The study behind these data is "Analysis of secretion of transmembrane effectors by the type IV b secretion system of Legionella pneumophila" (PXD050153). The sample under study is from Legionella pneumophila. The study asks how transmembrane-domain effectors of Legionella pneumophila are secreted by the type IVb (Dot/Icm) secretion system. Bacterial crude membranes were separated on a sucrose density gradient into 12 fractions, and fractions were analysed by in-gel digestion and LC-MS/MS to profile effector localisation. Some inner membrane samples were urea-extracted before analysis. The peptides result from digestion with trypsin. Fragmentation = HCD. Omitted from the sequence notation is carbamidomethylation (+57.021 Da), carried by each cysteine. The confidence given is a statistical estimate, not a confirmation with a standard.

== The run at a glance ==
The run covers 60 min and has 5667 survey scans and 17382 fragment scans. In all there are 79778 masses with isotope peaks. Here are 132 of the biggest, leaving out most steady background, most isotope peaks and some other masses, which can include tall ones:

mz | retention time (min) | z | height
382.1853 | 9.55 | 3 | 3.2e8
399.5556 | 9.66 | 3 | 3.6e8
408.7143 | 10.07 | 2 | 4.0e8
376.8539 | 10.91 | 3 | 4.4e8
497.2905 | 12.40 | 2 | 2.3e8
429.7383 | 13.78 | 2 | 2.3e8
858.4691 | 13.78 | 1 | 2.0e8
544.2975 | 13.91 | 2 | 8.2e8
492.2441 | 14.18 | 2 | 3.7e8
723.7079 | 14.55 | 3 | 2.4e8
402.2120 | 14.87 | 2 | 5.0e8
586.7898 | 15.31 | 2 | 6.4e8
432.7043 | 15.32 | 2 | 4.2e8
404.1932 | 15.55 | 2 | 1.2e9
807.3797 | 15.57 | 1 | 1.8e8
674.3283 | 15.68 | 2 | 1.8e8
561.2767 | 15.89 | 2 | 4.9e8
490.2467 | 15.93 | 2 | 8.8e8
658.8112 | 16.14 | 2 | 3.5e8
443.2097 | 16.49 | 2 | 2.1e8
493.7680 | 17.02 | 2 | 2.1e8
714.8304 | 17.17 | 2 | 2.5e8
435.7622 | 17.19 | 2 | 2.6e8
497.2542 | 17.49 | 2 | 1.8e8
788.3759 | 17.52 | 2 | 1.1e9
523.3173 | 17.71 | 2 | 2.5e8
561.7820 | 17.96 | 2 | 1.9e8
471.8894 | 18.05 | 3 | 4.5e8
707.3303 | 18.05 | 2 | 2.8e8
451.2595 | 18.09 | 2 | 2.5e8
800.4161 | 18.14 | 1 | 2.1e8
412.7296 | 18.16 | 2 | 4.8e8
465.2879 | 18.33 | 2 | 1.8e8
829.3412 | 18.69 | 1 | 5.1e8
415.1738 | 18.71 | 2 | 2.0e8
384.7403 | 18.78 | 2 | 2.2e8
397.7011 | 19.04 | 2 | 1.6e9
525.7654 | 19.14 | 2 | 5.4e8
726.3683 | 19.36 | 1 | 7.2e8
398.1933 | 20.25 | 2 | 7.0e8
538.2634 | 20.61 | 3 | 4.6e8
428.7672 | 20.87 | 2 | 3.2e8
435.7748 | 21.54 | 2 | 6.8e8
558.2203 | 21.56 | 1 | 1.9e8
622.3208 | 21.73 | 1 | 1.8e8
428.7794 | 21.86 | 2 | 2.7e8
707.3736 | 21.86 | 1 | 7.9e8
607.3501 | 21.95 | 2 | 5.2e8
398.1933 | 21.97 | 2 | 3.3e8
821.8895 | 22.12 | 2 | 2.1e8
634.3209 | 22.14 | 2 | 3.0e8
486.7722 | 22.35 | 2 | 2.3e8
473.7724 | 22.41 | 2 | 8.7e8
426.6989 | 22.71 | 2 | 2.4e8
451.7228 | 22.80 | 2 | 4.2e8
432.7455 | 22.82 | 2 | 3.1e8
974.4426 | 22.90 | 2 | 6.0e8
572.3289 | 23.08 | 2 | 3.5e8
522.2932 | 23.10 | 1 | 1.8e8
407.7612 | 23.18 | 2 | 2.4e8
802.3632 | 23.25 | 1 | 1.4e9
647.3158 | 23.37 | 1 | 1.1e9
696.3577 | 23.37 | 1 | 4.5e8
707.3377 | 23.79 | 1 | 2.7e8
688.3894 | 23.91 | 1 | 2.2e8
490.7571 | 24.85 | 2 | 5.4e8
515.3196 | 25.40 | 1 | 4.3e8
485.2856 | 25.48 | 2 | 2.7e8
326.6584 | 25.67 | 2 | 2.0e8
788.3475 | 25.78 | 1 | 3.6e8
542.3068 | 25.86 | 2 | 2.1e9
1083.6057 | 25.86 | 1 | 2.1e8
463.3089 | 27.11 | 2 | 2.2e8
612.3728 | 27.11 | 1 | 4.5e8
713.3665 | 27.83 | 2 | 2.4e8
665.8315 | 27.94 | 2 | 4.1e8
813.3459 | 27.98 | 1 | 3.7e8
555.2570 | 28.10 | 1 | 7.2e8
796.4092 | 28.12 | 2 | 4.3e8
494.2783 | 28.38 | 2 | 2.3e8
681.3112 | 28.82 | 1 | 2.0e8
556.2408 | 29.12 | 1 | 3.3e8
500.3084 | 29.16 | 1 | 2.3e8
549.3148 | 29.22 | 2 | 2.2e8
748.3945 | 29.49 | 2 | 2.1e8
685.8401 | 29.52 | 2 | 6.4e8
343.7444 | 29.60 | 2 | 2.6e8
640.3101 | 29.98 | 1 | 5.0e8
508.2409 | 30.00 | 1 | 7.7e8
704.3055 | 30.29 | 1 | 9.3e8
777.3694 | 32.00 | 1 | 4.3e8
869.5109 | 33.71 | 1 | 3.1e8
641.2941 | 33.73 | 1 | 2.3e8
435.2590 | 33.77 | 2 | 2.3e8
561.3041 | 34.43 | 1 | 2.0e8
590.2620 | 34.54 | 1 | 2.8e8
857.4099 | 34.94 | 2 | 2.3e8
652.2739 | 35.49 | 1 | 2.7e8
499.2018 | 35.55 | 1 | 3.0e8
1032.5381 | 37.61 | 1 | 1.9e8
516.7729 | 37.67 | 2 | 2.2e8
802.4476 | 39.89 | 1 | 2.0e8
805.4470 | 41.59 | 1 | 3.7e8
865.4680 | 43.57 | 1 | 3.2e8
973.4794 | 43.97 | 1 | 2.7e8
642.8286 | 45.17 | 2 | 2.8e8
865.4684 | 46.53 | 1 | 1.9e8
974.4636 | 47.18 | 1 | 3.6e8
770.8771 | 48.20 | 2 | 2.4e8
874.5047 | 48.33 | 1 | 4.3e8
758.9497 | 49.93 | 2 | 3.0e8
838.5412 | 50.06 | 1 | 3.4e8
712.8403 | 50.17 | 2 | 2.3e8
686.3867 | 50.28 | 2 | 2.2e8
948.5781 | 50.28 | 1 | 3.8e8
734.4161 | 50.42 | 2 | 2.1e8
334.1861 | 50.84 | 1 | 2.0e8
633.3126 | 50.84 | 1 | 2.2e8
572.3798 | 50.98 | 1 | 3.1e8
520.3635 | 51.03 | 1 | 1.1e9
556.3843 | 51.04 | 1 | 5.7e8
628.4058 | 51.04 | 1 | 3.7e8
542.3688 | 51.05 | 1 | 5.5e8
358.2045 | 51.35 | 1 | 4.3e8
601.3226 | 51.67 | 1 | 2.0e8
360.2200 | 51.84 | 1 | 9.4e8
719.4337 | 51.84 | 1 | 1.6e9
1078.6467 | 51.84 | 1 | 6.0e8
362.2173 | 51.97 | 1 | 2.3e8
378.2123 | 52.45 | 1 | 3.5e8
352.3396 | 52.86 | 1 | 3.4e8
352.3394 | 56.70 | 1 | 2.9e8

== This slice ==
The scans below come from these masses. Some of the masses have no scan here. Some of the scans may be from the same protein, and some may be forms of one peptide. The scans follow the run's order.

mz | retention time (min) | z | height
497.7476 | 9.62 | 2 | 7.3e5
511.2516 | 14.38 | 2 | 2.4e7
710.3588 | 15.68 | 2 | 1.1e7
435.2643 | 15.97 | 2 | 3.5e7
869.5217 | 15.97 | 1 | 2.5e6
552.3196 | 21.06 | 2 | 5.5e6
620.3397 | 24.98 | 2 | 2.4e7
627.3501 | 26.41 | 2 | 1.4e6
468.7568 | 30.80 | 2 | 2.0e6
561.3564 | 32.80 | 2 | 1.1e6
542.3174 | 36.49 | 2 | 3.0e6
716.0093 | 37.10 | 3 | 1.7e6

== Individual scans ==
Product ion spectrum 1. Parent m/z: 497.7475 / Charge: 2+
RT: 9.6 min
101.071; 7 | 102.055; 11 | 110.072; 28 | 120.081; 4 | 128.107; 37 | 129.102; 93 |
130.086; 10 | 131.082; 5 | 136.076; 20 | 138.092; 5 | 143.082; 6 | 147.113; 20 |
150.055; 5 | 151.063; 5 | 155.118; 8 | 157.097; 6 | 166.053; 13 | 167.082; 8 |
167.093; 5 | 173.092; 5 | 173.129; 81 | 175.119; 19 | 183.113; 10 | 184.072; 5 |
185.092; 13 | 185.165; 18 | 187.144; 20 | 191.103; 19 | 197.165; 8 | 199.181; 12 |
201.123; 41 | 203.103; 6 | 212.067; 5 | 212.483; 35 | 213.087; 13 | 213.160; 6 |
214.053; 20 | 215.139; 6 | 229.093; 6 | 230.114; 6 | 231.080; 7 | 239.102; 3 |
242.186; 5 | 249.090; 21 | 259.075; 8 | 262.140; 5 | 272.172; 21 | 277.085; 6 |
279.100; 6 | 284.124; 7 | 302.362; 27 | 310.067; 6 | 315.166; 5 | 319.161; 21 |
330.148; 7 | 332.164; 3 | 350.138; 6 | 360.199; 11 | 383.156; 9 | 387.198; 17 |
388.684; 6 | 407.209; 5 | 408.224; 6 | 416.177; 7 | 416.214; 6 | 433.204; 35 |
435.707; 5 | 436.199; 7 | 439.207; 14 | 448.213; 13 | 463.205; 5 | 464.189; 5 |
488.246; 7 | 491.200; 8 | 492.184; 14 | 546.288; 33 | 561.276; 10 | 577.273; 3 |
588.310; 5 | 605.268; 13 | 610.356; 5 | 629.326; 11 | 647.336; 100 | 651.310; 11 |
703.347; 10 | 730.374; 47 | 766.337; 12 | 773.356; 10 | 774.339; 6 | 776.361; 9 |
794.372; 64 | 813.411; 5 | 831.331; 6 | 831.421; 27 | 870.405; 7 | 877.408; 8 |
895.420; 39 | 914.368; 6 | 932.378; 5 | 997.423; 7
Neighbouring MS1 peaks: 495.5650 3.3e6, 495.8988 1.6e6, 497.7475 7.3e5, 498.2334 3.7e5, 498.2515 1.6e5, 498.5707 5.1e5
Annotated peaks:
m/z 147.113: y1
m/z 262.140: y2
m/z 319.161: y3
m/z 433.204: y4
m/z 546.288: y5
m/z 647.336: y6
m/z 794.372: y7
m/z 895.420: y8
m/z 448.213: y8++
m/z 201.123: b2
m/z 129.102: y1-H2O
m/z 130.086: y1-NH3
m/z 416.177: y4-NH3
m/z 629.326: y6-H2O
m/z 315.166: y6-H2O++
m/z 730.374: y7-CH4SO
m/z 776.361: y7-H2O
m/z 388.684: y7-H2O++
m/z 831.421: y8-CH4SO
m/z 877.408: y8-H2O
m/z 416.214: y8-CH4SO++
m/z 439.207: y8-H2O++
m/z 183.113: b2-H2O
m/z 330.148: b3-H2O
m/z 173.129: a2
m/z 350.138: int TM[Oxidation]T
Top candidate: VTM[Oxidation]TLNGDK [0.99]
From: Toluene tolerance protein Ttg2C (lpg0843, Q5ZX89)

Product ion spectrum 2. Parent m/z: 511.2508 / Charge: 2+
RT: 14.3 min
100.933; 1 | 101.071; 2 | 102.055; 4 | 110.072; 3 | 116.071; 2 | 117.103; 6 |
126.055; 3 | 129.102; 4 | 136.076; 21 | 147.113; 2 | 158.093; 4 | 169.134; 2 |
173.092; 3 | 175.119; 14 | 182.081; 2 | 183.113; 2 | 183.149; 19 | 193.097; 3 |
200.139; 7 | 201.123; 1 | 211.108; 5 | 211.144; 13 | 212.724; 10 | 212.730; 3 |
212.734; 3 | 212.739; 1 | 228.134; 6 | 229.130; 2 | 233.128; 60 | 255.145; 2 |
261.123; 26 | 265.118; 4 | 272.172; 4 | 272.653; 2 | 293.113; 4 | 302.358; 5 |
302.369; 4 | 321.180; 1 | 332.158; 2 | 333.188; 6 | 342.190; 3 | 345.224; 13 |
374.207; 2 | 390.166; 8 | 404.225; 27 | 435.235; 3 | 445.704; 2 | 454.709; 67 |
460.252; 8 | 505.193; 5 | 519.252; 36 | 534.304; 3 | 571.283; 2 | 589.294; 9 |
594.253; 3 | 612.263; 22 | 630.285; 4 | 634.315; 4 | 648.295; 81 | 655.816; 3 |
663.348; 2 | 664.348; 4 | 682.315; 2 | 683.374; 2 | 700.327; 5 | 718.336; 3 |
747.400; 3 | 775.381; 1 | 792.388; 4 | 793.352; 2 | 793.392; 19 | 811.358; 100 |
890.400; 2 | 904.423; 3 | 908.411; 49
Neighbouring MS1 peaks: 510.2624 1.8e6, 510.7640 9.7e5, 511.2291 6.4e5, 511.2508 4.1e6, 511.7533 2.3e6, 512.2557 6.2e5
Annotated peaks:
m/z 175.119: y1
m/z 333.188: y3
m/z 404.225: y4
m/z 519.252: y5
m/z 648.295: y6
m/z 811.358: y7
m/z 908.411: y8
m/z 454.709: y8++
m/z 211.144: b2
m/z 374.207: b3
m/z 158.093: y1-NH3
m/z 229.130: y2-NH3
m/z 630.285: y6-H2O
m/z 793.352: y7-H2O
m/z 890.400: y8-H2O
m/z 445.704: y8-H2O++
m/z 183.149: a2
m/z 233.128: int PY-CO
m/z 261.123: int PY
m/z 265.118: int YE-CO
m/z 293.113: int YE
m/z 390.166: int PYE
m/z 505.193: int PYED
m/z 102.055: immonium E
m/z 136.076: immonium Y
Top candidate: IPYEDASAR [0.99]
From: Toluene tolerance protein Ttg2C (lpg0843, Q5ZX89)

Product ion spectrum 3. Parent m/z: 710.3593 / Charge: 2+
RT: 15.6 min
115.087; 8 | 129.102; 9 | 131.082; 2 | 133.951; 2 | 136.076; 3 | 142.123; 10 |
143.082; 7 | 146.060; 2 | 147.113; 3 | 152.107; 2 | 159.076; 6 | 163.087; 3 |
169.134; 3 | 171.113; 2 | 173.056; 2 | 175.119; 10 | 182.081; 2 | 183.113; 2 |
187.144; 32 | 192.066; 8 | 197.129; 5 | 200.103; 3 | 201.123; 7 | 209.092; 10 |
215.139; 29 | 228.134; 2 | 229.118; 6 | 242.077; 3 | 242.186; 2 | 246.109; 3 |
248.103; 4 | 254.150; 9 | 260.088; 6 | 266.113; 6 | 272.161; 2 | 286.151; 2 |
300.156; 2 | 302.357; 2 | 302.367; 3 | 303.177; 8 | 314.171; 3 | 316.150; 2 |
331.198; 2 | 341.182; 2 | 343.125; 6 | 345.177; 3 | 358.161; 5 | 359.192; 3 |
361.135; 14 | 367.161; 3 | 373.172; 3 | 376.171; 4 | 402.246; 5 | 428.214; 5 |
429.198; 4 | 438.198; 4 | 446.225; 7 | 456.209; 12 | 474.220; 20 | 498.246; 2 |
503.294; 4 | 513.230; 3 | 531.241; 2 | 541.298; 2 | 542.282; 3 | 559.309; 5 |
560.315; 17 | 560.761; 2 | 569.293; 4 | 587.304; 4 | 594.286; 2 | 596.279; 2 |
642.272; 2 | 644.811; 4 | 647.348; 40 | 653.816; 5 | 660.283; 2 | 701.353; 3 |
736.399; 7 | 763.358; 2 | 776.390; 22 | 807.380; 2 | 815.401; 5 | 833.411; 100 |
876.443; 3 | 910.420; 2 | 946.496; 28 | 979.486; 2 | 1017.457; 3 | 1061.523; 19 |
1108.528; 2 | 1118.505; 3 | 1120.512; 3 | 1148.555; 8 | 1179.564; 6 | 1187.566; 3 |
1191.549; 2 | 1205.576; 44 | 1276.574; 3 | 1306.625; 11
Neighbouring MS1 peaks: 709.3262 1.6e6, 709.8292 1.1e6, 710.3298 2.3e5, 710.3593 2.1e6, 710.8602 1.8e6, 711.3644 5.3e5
Annotated peaks:
m/z 175.119: y1
m/z 303.177: y2
m/z 402.246: y3
m/z 503.294: y4
m/z 560.315: y5
m/z 647.348: y6
m/z 776.390: y7
m/z 833.411: y8
m/z 946.496: y9
m/z 1061.523: y10
m/z 1148.555: y11
m/z 1205.576: y12
m/z 1306.625: y13
m/z 653.816: y13++
m/z 215.139: b2
m/z 272.161: b3
m/z 359.192: b4
m/z 474.220: b5
m/z 587.304: b6
m/z 286.151: y2-NH3
m/z 815.401: y8-H2O
m/z 1187.566: y12-H2O
m/z 594.286: y12-H2O++
m/z 644.811: y13-H2O++
m/z 197.129: b2-H2O
m/z 254.150: b3-H2O
m/z 341.182: b4-H2O
m/z 456.209: b5-H2O
m/z 569.293: b6-H2O
m/z 187.144: a2
m/z 331.198: a4
m/z 446.225: a5
m/z 559.309: a6
m/z 701.353: prec-H2O++
m/z 131.082: int TG-CO
m/z 159.076: int TG
m/z 171.113: int LG
m/z 183.113: int TV-H2O
m/z 201.123: int TV
m/z 228.134: int VQ
m/z 229.118: int DL
m/z 242.077: int GSD-H2O
m/z 246.109: int TGS
m/z 260.088: int GSD
m/z 300.156: int LGE
m/z 316.150: int SDL
m/z 345.177: int SGTV
m/z 361.135: int TGSD
m/z 373.172: int GSDL
Top candidate: ITGSDLGESGTVQR [0.99]
From: UDP-N-acetylmuramate--L-alanine ligase (murC, Q5ZSA5)
Likely interfering peptide: LKAEQDPSITYR, charge 2, m/z 710.88; its peaks: b2 242.186, y6 736.399, y8 979.486, y9 1108.528, y10 1179.564

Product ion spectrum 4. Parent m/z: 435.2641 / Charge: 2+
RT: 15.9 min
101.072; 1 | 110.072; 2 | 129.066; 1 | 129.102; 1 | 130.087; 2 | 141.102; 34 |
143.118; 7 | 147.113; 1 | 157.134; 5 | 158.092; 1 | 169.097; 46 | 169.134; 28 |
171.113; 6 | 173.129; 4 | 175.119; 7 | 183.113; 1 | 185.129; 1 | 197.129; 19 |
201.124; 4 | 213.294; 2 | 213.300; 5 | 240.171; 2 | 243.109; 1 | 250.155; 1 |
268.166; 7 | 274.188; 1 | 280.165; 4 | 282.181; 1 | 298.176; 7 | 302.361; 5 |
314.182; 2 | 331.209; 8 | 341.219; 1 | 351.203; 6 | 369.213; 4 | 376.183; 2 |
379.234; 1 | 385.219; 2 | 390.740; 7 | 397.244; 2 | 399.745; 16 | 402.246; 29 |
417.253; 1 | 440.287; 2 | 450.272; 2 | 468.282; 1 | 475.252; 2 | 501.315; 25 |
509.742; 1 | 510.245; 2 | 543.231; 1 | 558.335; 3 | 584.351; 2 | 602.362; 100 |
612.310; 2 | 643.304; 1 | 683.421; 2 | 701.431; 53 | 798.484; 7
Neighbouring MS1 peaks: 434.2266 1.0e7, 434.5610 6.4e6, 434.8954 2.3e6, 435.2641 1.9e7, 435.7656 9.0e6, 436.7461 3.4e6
Annotated peaks:
m/z 175.119: y1
m/z 274.188: y2
m/z 331.209: y3
m/z 402.246: y4
m/z 501.315: y5
m/z 602.362: y6
m/z 701.431: y7
m/z 798.484: y8
m/z 399.745: y8++
m/z 169.097: b2
m/z 268.166: b3
m/z 369.213: b4
m/z 468.282: b5
m/z 158.092: y1-NH3
m/z 314.182: y3-NH3
m/z 385.219: y4-NH3
m/z 584.351: y6-H2O
m/z 683.421: y7-H2O
m/z 390.740: y8-H2O++
m/z 250.155: b3-H2O
m/z 351.203: b4-H2O
m/z 450.272: b5-H2O
m/z 141.102: a2
m/z 240.171: a3
m/z 440.287: a5
m/z 101.072: int AG-CO
m/z 129.066: int AG
m/z 169.134: int PV-CO
m/z 173.129: int VT-CO
m/z 183.113: int VT-H2O
m/z 197.129: int PV
m/z 201.124: int VT
m/z 280.165: int PVT-H2O
m/z 298.176: int PVT
m/z 397.244: int PVTV
Top candidate: APVTVAGVR [0.99]
From: Toluene tolerance protein Ttg2C (lpg0843, Q5ZX89)
Likely interfering peptide: VAIGANYHVNDK, charge 3, m/z 434.23; its peaks: y1 147.113, b2 171.113, b4 341.219, y3 376.183, y4 475.252, y5 612.310

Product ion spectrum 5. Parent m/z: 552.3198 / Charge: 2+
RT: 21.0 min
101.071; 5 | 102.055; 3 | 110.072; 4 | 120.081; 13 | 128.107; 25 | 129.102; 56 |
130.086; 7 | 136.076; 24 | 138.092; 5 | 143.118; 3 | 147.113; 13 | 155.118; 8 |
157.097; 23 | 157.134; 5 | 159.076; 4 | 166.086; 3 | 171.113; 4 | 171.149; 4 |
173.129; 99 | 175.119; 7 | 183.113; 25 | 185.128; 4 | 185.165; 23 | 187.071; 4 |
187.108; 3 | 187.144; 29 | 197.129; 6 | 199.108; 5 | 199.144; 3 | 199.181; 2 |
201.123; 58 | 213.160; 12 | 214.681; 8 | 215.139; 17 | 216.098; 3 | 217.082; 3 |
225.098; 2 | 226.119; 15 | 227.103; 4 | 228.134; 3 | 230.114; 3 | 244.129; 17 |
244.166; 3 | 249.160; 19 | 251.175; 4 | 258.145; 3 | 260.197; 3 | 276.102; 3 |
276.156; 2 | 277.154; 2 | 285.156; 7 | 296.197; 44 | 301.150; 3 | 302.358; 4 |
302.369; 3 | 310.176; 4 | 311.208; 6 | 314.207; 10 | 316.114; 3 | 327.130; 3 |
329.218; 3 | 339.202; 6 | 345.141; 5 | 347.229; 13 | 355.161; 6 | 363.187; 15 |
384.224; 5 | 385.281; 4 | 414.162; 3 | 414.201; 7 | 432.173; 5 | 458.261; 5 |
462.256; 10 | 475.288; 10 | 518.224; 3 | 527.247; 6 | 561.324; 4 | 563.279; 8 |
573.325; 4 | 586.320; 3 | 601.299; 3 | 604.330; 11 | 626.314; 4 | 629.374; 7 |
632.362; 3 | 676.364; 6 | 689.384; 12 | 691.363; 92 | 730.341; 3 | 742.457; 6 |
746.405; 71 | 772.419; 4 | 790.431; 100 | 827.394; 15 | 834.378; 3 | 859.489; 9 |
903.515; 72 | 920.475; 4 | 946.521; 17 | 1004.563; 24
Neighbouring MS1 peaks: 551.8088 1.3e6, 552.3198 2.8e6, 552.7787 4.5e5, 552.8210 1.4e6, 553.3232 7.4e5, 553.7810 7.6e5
Annotated peaks:
m/z 147.113: y1
m/z 260.197: y2
m/z 347.229: y3
m/z 475.288: y4
m/z 604.330: y5
m/z 691.363: y6
m/z 790.431: y7
m/z 903.515: y8
m/z 1004.563: y9
m/z 201.123: b2
m/z 314.207: b3
m/z 129.102: y1-H2O
m/z 130.086: y1-NH3
m/z 329.218: y3-H2O
m/z 458.261: y4-NH3
m/z 586.320: y5-H2O
m/z 772.419: y7-H2O
m/z 183.113: b2-H2O
m/z 296.197: b3-H2O
m/z 173.129: a2
m/z 185.165: int IV-CO
m/z 187.108: int VS
m/z 187.144: int TI-CO
m/z 197.129: int TI-H2O
m/z 213.160: int IV
m/z 215.139: int TI
m/z 216.098: int QS
m/z 217.082: int SE
m/z 327.130: int SEQ-H2O
m/z 345.141: int SEQ
m/z 432.173: int SEQS
m/z 101.071: immonium Q
m/z 102.055: immonium E
Top candidate: VTIVSEQSLK [0.99]
From: UDP-N-acetylmuramate--L-alanine ligase (murC, Q5ZSA5)

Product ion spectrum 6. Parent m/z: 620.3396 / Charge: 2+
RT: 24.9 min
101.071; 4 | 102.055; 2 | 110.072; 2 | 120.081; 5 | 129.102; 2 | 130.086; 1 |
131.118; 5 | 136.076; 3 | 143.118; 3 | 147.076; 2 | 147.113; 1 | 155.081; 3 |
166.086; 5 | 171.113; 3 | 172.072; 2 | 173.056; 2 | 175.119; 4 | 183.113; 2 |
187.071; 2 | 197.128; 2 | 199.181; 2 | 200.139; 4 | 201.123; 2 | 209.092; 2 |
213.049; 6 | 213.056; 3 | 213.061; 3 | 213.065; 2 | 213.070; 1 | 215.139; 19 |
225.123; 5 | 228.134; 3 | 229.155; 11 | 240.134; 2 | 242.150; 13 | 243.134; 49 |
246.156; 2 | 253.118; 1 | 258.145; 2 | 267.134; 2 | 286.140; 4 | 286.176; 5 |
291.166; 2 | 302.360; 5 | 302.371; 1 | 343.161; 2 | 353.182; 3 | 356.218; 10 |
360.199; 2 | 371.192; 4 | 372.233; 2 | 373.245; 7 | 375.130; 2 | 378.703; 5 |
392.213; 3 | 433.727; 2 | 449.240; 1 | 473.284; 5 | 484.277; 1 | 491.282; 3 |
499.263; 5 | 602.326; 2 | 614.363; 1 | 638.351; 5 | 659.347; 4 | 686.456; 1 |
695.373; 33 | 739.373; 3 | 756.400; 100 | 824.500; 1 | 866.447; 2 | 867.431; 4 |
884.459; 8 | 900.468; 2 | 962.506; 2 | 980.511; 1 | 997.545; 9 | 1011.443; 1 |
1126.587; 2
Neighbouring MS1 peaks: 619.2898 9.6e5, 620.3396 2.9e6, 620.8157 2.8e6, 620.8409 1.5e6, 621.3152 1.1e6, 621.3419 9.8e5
Annotated peaks:
m/z 175.119: y1
m/z 246.156: y2
m/z 360.199: y3
m/z 473.284: y4
m/z 602.326: y5
m/z 659.347: y6
m/z 756.400: y7
m/z 378.703: y7++
m/z 884.459: y8
m/z 997.545: y9
m/z 1126.587: y10
m/z 243.134: b2
m/z 356.218: b3
m/z 484.277: b4
m/z 638.351: b6
m/z 739.373: y7-NH3
m/z 866.447: y8-H2O
m/z 867.431: y8-NH3
m/z 433.727: y8-H2O++
m/z 980.511: y9-NH3
m/z 225.123: b2-H2O
m/z 215.139: a2
m/z 155.081: int PG
m/z 187.071: int GE
m/z 200.139: int LN-CO
m/z 228.134: int LN
m/z 242.150: int LQ
m/z 353.182: int ELQ-H2O
m/z 371.192: int ELQ
m/z 101.071: immonium Q
m/z 102.055: immonium E
Top candidate: IELQPGELNAR [0.99]
From: Toluene tolerance protein Ttg2C (lpg0843, Q5ZX89)

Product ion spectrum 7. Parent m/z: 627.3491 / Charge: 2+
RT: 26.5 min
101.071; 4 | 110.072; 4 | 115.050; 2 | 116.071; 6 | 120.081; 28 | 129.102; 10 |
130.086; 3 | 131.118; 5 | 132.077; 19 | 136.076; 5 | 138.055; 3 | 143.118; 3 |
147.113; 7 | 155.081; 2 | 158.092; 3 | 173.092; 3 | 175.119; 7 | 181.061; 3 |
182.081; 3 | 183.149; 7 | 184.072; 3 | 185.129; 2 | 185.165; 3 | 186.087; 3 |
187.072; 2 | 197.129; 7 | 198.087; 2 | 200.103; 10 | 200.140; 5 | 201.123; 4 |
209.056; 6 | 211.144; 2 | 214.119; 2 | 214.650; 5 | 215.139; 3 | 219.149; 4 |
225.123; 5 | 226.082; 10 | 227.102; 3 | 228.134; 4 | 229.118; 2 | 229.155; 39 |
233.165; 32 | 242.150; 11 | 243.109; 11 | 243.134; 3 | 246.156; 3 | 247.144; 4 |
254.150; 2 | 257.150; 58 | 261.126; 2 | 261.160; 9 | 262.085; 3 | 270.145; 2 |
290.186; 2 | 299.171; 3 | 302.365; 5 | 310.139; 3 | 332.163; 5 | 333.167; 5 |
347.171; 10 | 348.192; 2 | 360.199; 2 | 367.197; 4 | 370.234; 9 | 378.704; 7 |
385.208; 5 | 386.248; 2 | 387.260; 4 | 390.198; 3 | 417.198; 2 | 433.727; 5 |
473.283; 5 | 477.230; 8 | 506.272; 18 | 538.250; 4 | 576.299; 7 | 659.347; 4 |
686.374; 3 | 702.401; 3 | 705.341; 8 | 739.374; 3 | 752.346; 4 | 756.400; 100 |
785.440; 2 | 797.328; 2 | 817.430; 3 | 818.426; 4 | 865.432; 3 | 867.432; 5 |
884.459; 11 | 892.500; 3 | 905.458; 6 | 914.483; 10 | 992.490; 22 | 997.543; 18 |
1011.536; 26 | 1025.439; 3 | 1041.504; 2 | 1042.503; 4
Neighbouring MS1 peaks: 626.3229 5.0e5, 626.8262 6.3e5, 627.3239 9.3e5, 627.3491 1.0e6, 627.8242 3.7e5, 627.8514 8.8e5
Compared with scan 6, this peptide measures about 14.02 Da heavier. Recurring here: scan 6's y2, y3, y4, y6, y7, y7++, y8 and y9. Shifted by that mass: that scan's b2 to 257.150, b3 to 370.234.
Annotated peaks:
m/z 175.119: y1
m/z 246.156: y2
m/z 360.199: y3
m/z 473.283: y4
m/z 659.347: y6
m/z 756.400: y7
m/z 378.704: y7++
m/z 884.459: y8
m/z 997.543: y9
m/z 257.150: b2
m/z 370.234: b3
m/z 158.092: y1-NH3
m/z 739.374: y7-NH3
m/z 867.432: y8-NH3
m/z 433.727: y8-H2O++
m/z 229.155: a2
m/z 299.171: int LNA
m/z 367.197: int E[Methyl]LQ-H2O
m/z 385.208: int E[Methyl]LQ
m/z 101.071: immonium Q
Top candidate: IE[Methyl]LQPGELNAR [0.90]
From: Toluene tolerance protein Ttg2C (lpg0843, Q5ZX89)

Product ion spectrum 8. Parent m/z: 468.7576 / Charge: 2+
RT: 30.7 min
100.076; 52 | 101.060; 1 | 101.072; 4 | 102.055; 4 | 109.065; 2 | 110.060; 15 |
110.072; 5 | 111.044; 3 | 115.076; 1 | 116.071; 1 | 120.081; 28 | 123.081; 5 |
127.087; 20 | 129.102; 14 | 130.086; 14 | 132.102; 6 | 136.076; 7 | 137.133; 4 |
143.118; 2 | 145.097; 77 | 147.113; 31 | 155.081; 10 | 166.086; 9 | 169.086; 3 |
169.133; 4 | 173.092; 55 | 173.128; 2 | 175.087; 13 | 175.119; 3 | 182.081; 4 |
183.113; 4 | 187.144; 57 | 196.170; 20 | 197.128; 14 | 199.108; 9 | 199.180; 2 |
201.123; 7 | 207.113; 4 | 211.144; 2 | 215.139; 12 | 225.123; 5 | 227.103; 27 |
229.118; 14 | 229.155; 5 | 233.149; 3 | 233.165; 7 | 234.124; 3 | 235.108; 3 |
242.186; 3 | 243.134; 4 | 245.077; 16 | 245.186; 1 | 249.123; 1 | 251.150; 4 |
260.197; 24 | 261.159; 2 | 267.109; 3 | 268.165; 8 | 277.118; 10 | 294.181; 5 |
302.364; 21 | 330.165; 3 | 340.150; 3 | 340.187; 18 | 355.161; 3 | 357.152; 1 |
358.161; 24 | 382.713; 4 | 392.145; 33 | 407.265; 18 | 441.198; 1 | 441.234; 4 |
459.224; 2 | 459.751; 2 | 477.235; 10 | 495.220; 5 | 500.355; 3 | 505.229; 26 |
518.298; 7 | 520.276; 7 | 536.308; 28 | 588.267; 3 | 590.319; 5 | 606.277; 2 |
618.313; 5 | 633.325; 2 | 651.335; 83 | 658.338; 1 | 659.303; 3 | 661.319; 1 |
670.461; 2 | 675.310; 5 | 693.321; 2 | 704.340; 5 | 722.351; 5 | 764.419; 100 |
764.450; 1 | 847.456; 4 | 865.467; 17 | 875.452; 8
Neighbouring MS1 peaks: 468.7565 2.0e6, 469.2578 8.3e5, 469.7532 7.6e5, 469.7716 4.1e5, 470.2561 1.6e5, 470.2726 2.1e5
Annotated peaks:
m/z 147.113: y1
m/z 260.197: y2
m/z 407.265: y3
m/z 536.308: y4
m/z 651.335: y5
m/z 764.419: y6
m/z 382.713: y6++
m/z 865.467: y7
m/z 173.092: b2
m/z 129.102: y1-H2O
m/z 130.086: y1-NH3
m/z 242.186: y2-H2O
m/z 518.298: y4-H2O
m/z 633.325: y5-H2O
m/z 847.456: y7-H2O
m/z 155.081: b2-H2O
m/z 268.165: b3-H2O
m/z 659.303: b6-H2O
m/z 145.097: a2
m/z 459.751: prec-H2O++
m/z 187.144: int TL-CO
m/z 197.128: int TL-H2O
m/z 201.123: int LD-CO
m/z 215.139: int TL
m/z 229.118: int LD
m/z 233.165: int FI-CO
m/z 245.077: int DE
m/z 249.123: int EF-CO
m/z 261.159: int FI
m/z 277.118: int EF
m/z 330.165: int TLD
m/z 340.150: int LDE-H2O
m/z 358.161: int LDE
m/z 392.145: int DEF
m/z 505.229: int LDEF
m/z 102.055: immonium E
m/z 120.081: immonium F
Top candidate: ATLDEFIK [0.99]
From: UDP-N-acetylmuramate--L-alanine ligase (murC, Q5ZSA5)

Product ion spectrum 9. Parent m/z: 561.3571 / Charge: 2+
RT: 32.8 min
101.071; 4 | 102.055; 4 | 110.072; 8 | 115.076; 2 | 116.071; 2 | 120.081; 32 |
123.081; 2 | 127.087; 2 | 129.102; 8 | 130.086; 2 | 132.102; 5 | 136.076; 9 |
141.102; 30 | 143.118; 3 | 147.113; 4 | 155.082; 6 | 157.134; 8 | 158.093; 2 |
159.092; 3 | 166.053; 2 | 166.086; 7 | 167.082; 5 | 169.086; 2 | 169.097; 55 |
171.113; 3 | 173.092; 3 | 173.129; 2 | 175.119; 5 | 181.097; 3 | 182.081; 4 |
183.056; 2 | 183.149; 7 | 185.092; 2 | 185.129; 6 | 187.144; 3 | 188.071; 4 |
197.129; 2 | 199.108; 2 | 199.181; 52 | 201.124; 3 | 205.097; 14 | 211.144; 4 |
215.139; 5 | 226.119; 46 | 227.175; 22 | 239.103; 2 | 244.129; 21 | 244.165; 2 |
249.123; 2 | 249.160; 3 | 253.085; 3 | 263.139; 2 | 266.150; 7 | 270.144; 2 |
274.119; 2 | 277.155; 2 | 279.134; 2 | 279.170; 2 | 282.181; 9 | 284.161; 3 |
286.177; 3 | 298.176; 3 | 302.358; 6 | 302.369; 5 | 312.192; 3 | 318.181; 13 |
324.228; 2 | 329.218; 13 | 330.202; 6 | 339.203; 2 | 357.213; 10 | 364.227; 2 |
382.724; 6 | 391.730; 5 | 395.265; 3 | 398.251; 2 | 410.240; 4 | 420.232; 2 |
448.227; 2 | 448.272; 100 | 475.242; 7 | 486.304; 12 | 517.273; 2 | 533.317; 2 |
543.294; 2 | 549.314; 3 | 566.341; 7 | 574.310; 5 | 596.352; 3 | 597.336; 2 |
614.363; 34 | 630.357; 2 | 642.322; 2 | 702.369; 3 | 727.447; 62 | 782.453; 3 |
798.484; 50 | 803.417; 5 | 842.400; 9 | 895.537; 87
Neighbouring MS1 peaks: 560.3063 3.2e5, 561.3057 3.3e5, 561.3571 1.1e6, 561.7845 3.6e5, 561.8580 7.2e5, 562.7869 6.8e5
Annotated peaks:
m/z 132.102: y1
m/z 330.202: y3
m/z 486.304: y4
m/z 614.363: y5
m/z 727.447: y6
m/z 364.227: y6++
m/z 798.484: y7
m/z 895.537: y8
m/z 448.272: y8++
m/z 227.175: b2
m/z 324.228: b3
m/z 395.265: b4
m/z 215.139: y2-H2O
m/z 312.192: y3-H2O
m/z 596.352: y5-H2O
m/z 597.336: y5-NH3
m/z 199.181: a2
m/z 141.102: int PA-CO
m/z 157.134: int AI-CO
m/z 169.097: int PA
m/z 171.113: int PT-CO
m/z 181.097: int PT-H2O
m/z 183.149: int LP-CO
m/z 185.129: int AI
m/z 199.108: int PT
m/z 211.144: int LP
m/z 282.181: int LPA
m/z 398.251: int IQR
m/z 410.240: int PAIQ
m/z 566.341: int PAIQR
m/z 101.071: immonium Q
Top candidate: ILPAIQRPTL [0.99]
From: UDP-N-acetylmuramate--L-alanine ligase (murC, Q5ZSA5)

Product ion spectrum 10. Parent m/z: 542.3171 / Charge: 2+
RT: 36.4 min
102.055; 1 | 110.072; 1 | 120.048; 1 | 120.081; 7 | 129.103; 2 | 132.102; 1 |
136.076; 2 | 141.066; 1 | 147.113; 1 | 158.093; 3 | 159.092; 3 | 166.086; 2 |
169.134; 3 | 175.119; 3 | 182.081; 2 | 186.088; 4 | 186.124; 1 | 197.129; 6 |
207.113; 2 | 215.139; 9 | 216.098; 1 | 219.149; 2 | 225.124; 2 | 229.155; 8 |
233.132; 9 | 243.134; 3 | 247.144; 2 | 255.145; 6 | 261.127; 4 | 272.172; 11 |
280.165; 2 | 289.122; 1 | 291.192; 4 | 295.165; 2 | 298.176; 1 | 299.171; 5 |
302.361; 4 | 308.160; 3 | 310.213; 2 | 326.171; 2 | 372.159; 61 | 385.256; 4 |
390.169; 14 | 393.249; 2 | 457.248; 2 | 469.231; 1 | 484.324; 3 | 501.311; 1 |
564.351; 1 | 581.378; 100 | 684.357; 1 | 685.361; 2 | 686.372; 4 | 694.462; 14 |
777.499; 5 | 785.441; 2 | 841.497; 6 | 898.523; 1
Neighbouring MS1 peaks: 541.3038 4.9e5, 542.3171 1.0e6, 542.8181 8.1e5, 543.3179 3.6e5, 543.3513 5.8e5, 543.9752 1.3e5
Annotated peaks:
m/z 175.119: y1
m/z 272.172: y2
m/z 385.256: y3
m/z 484.324: y4
m/z 581.378: y5
m/z 291.192: y5++
m/z 694.462: y6
m/z 841.497: y7
m/z 243.134: b2
m/z 390.169: b3
m/z 158.093: y1-NH3
m/z 255.145: y2-NH3
m/z 564.351: y5-NH3
m/z 777.499: y7-CH4SO
m/z 225.124: b2-H2O
m/z 326.171: b3-CH4SO
m/z 372.159: b3-H2O
m/z 102.055: a1
m/z 215.139: a2
m/z 169.134: int PV-CO
m/z 197.129: int PV
m/z 233.132: int LM[Oxidation]-CO
m/z 261.127: int LM[Oxidation]
m/z 310.213: int IPV
m/z 457.248: int M[Oxidation]IPV
Top candidate: ELM[Oxidation]IPVIPR [0.99]
From: UDP-N-acetylmuramate--L-alanine ligase (murC, Q5ZSA5)

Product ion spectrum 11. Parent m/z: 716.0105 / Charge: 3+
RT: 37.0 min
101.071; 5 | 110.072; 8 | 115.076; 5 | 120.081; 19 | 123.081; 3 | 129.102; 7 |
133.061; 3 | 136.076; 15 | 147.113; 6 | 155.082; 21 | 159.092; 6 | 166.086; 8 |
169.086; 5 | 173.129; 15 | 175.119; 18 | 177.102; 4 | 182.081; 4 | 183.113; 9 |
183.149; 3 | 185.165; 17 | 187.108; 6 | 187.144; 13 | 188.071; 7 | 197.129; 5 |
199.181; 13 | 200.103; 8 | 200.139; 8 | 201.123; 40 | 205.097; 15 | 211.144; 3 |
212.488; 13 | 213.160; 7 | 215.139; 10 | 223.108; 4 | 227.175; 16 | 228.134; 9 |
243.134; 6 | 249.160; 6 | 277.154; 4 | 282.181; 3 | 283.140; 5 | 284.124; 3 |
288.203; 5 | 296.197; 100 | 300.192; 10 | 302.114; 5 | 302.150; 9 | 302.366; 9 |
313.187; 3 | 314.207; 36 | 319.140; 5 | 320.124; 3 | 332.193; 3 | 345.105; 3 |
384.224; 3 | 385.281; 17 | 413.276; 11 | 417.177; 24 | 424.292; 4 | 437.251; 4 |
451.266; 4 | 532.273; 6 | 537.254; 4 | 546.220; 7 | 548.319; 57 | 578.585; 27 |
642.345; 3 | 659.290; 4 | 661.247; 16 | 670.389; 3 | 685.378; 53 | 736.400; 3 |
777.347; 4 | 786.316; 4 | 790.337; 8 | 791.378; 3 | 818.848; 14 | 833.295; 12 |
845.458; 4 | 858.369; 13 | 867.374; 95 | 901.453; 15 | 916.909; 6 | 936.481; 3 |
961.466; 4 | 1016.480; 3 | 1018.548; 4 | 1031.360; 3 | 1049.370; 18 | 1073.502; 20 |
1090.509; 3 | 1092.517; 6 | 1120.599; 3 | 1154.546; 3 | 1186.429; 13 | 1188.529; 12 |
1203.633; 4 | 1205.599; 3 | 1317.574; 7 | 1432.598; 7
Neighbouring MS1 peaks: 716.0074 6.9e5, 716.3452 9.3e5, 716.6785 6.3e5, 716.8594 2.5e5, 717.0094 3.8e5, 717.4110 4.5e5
Annotated peaks:
m/z 175.119: y1
m/z 288.203: y2
m/z 451.266: y3
m/z 548.319: y4
m/z 685.378: y5
m/z 901.453: y7
m/z 1016.480: y8
m/z 537.254: y9++
m/z 1188.529: y10
m/z 1317.574: y11
m/z 659.290: y11++
m/z 1432.598: y12
m/z 790.337: y13++
m/z 818.848: y14++
m/z 867.374: y15++
m/z 916.909: y16++
m/z 201.123: b2
m/z 314.207: b3
m/z 413.276: b4
m/z 858.369: y15-H2O++
m/z 183.113: b2-H2O
m/z 296.197: b3-H2O
m/z 173.129: a2
m/z 385.281: a4
m/z 1073.502: prec++
m/z 155.082: int PG
m/z 177.102: int GF-CO
m/z 185.165: int IV-CO
m/z 197.129: int VP
m/z 205.097: int GF
m/z 213.160: int IV
m/z 249.160: int YL-CO
m/z 277.154: int YL
m/z 282.181: int SIV-H2O
m/z 300.192: int SIV
m/z 302.150: int PGF
m/z 320.124: int GFD
m/z 417.177: int PGFD
m/z 546.220: int PGFDE
m/z 661.247: int PGFDED
m/z 110.072: immonium H
m/z 120.081: immonium F
m/z 136.076: immonium Y
Top candidate: ISIVPGFDEDGDTDHPYLR [0.99]
From: Toluene tolerance protein Ttg2C (lpg0843, Q5ZX89)

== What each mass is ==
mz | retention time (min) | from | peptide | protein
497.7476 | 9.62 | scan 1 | VTM[Oxidation]TLNGDK | Toluene tolerance protein Ttg2C (Q5ZX89)
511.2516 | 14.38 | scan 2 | IPYEDASAR | Toluene tolerance protein Ttg2C (Q5ZX89)
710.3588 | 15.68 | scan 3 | ITGSDLGESGTVQR | murC
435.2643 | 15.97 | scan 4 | APVTVAGVR | Toluene tolerance protein Ttg2C (Q5ZX89)
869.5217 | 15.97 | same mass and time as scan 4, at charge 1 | APVTVAGVR | Toluene tolerance protein Ttg2C (Q5ZX89)
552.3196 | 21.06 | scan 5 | VTIVSEQSLK | murC
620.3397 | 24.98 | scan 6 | IELQPGELNAR | Toluene tolerance protein Ttg2C (Q5ZX89)
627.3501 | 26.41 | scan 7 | IE[Methyl]LQPGELNAR | Toluene tolerance protein Ttg2C (Q5ZX89)
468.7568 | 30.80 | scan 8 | ATLDEFIK | murC
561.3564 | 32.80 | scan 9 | ILPAIQRPTL | murC
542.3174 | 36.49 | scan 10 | ELM[Oxidation]IPVIPR | murC
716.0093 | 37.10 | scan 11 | ISIVPGFDEDGDTDHPYLR | Toluene tolerance protein Ttg2C (Q5ZX89)

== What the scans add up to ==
- Scans 1, 2, 4, 6, 7 and 11: 5 peptides of Toluene tolerance protein Ttg2C (lpg0843, Q5ZX89). These scans cover residues 57-65, 72-91, 93-101 and 113-131 of its 158 residues.
- Scans 3, 5, 8, 9 and 10: 5 peptides of UDP-N-acetylmuramate--L-alanine ligase (murC, Q5ZSA5). These scans cover residues 42-55, 96-104, 235-244 and 428-445 of its 469 residues.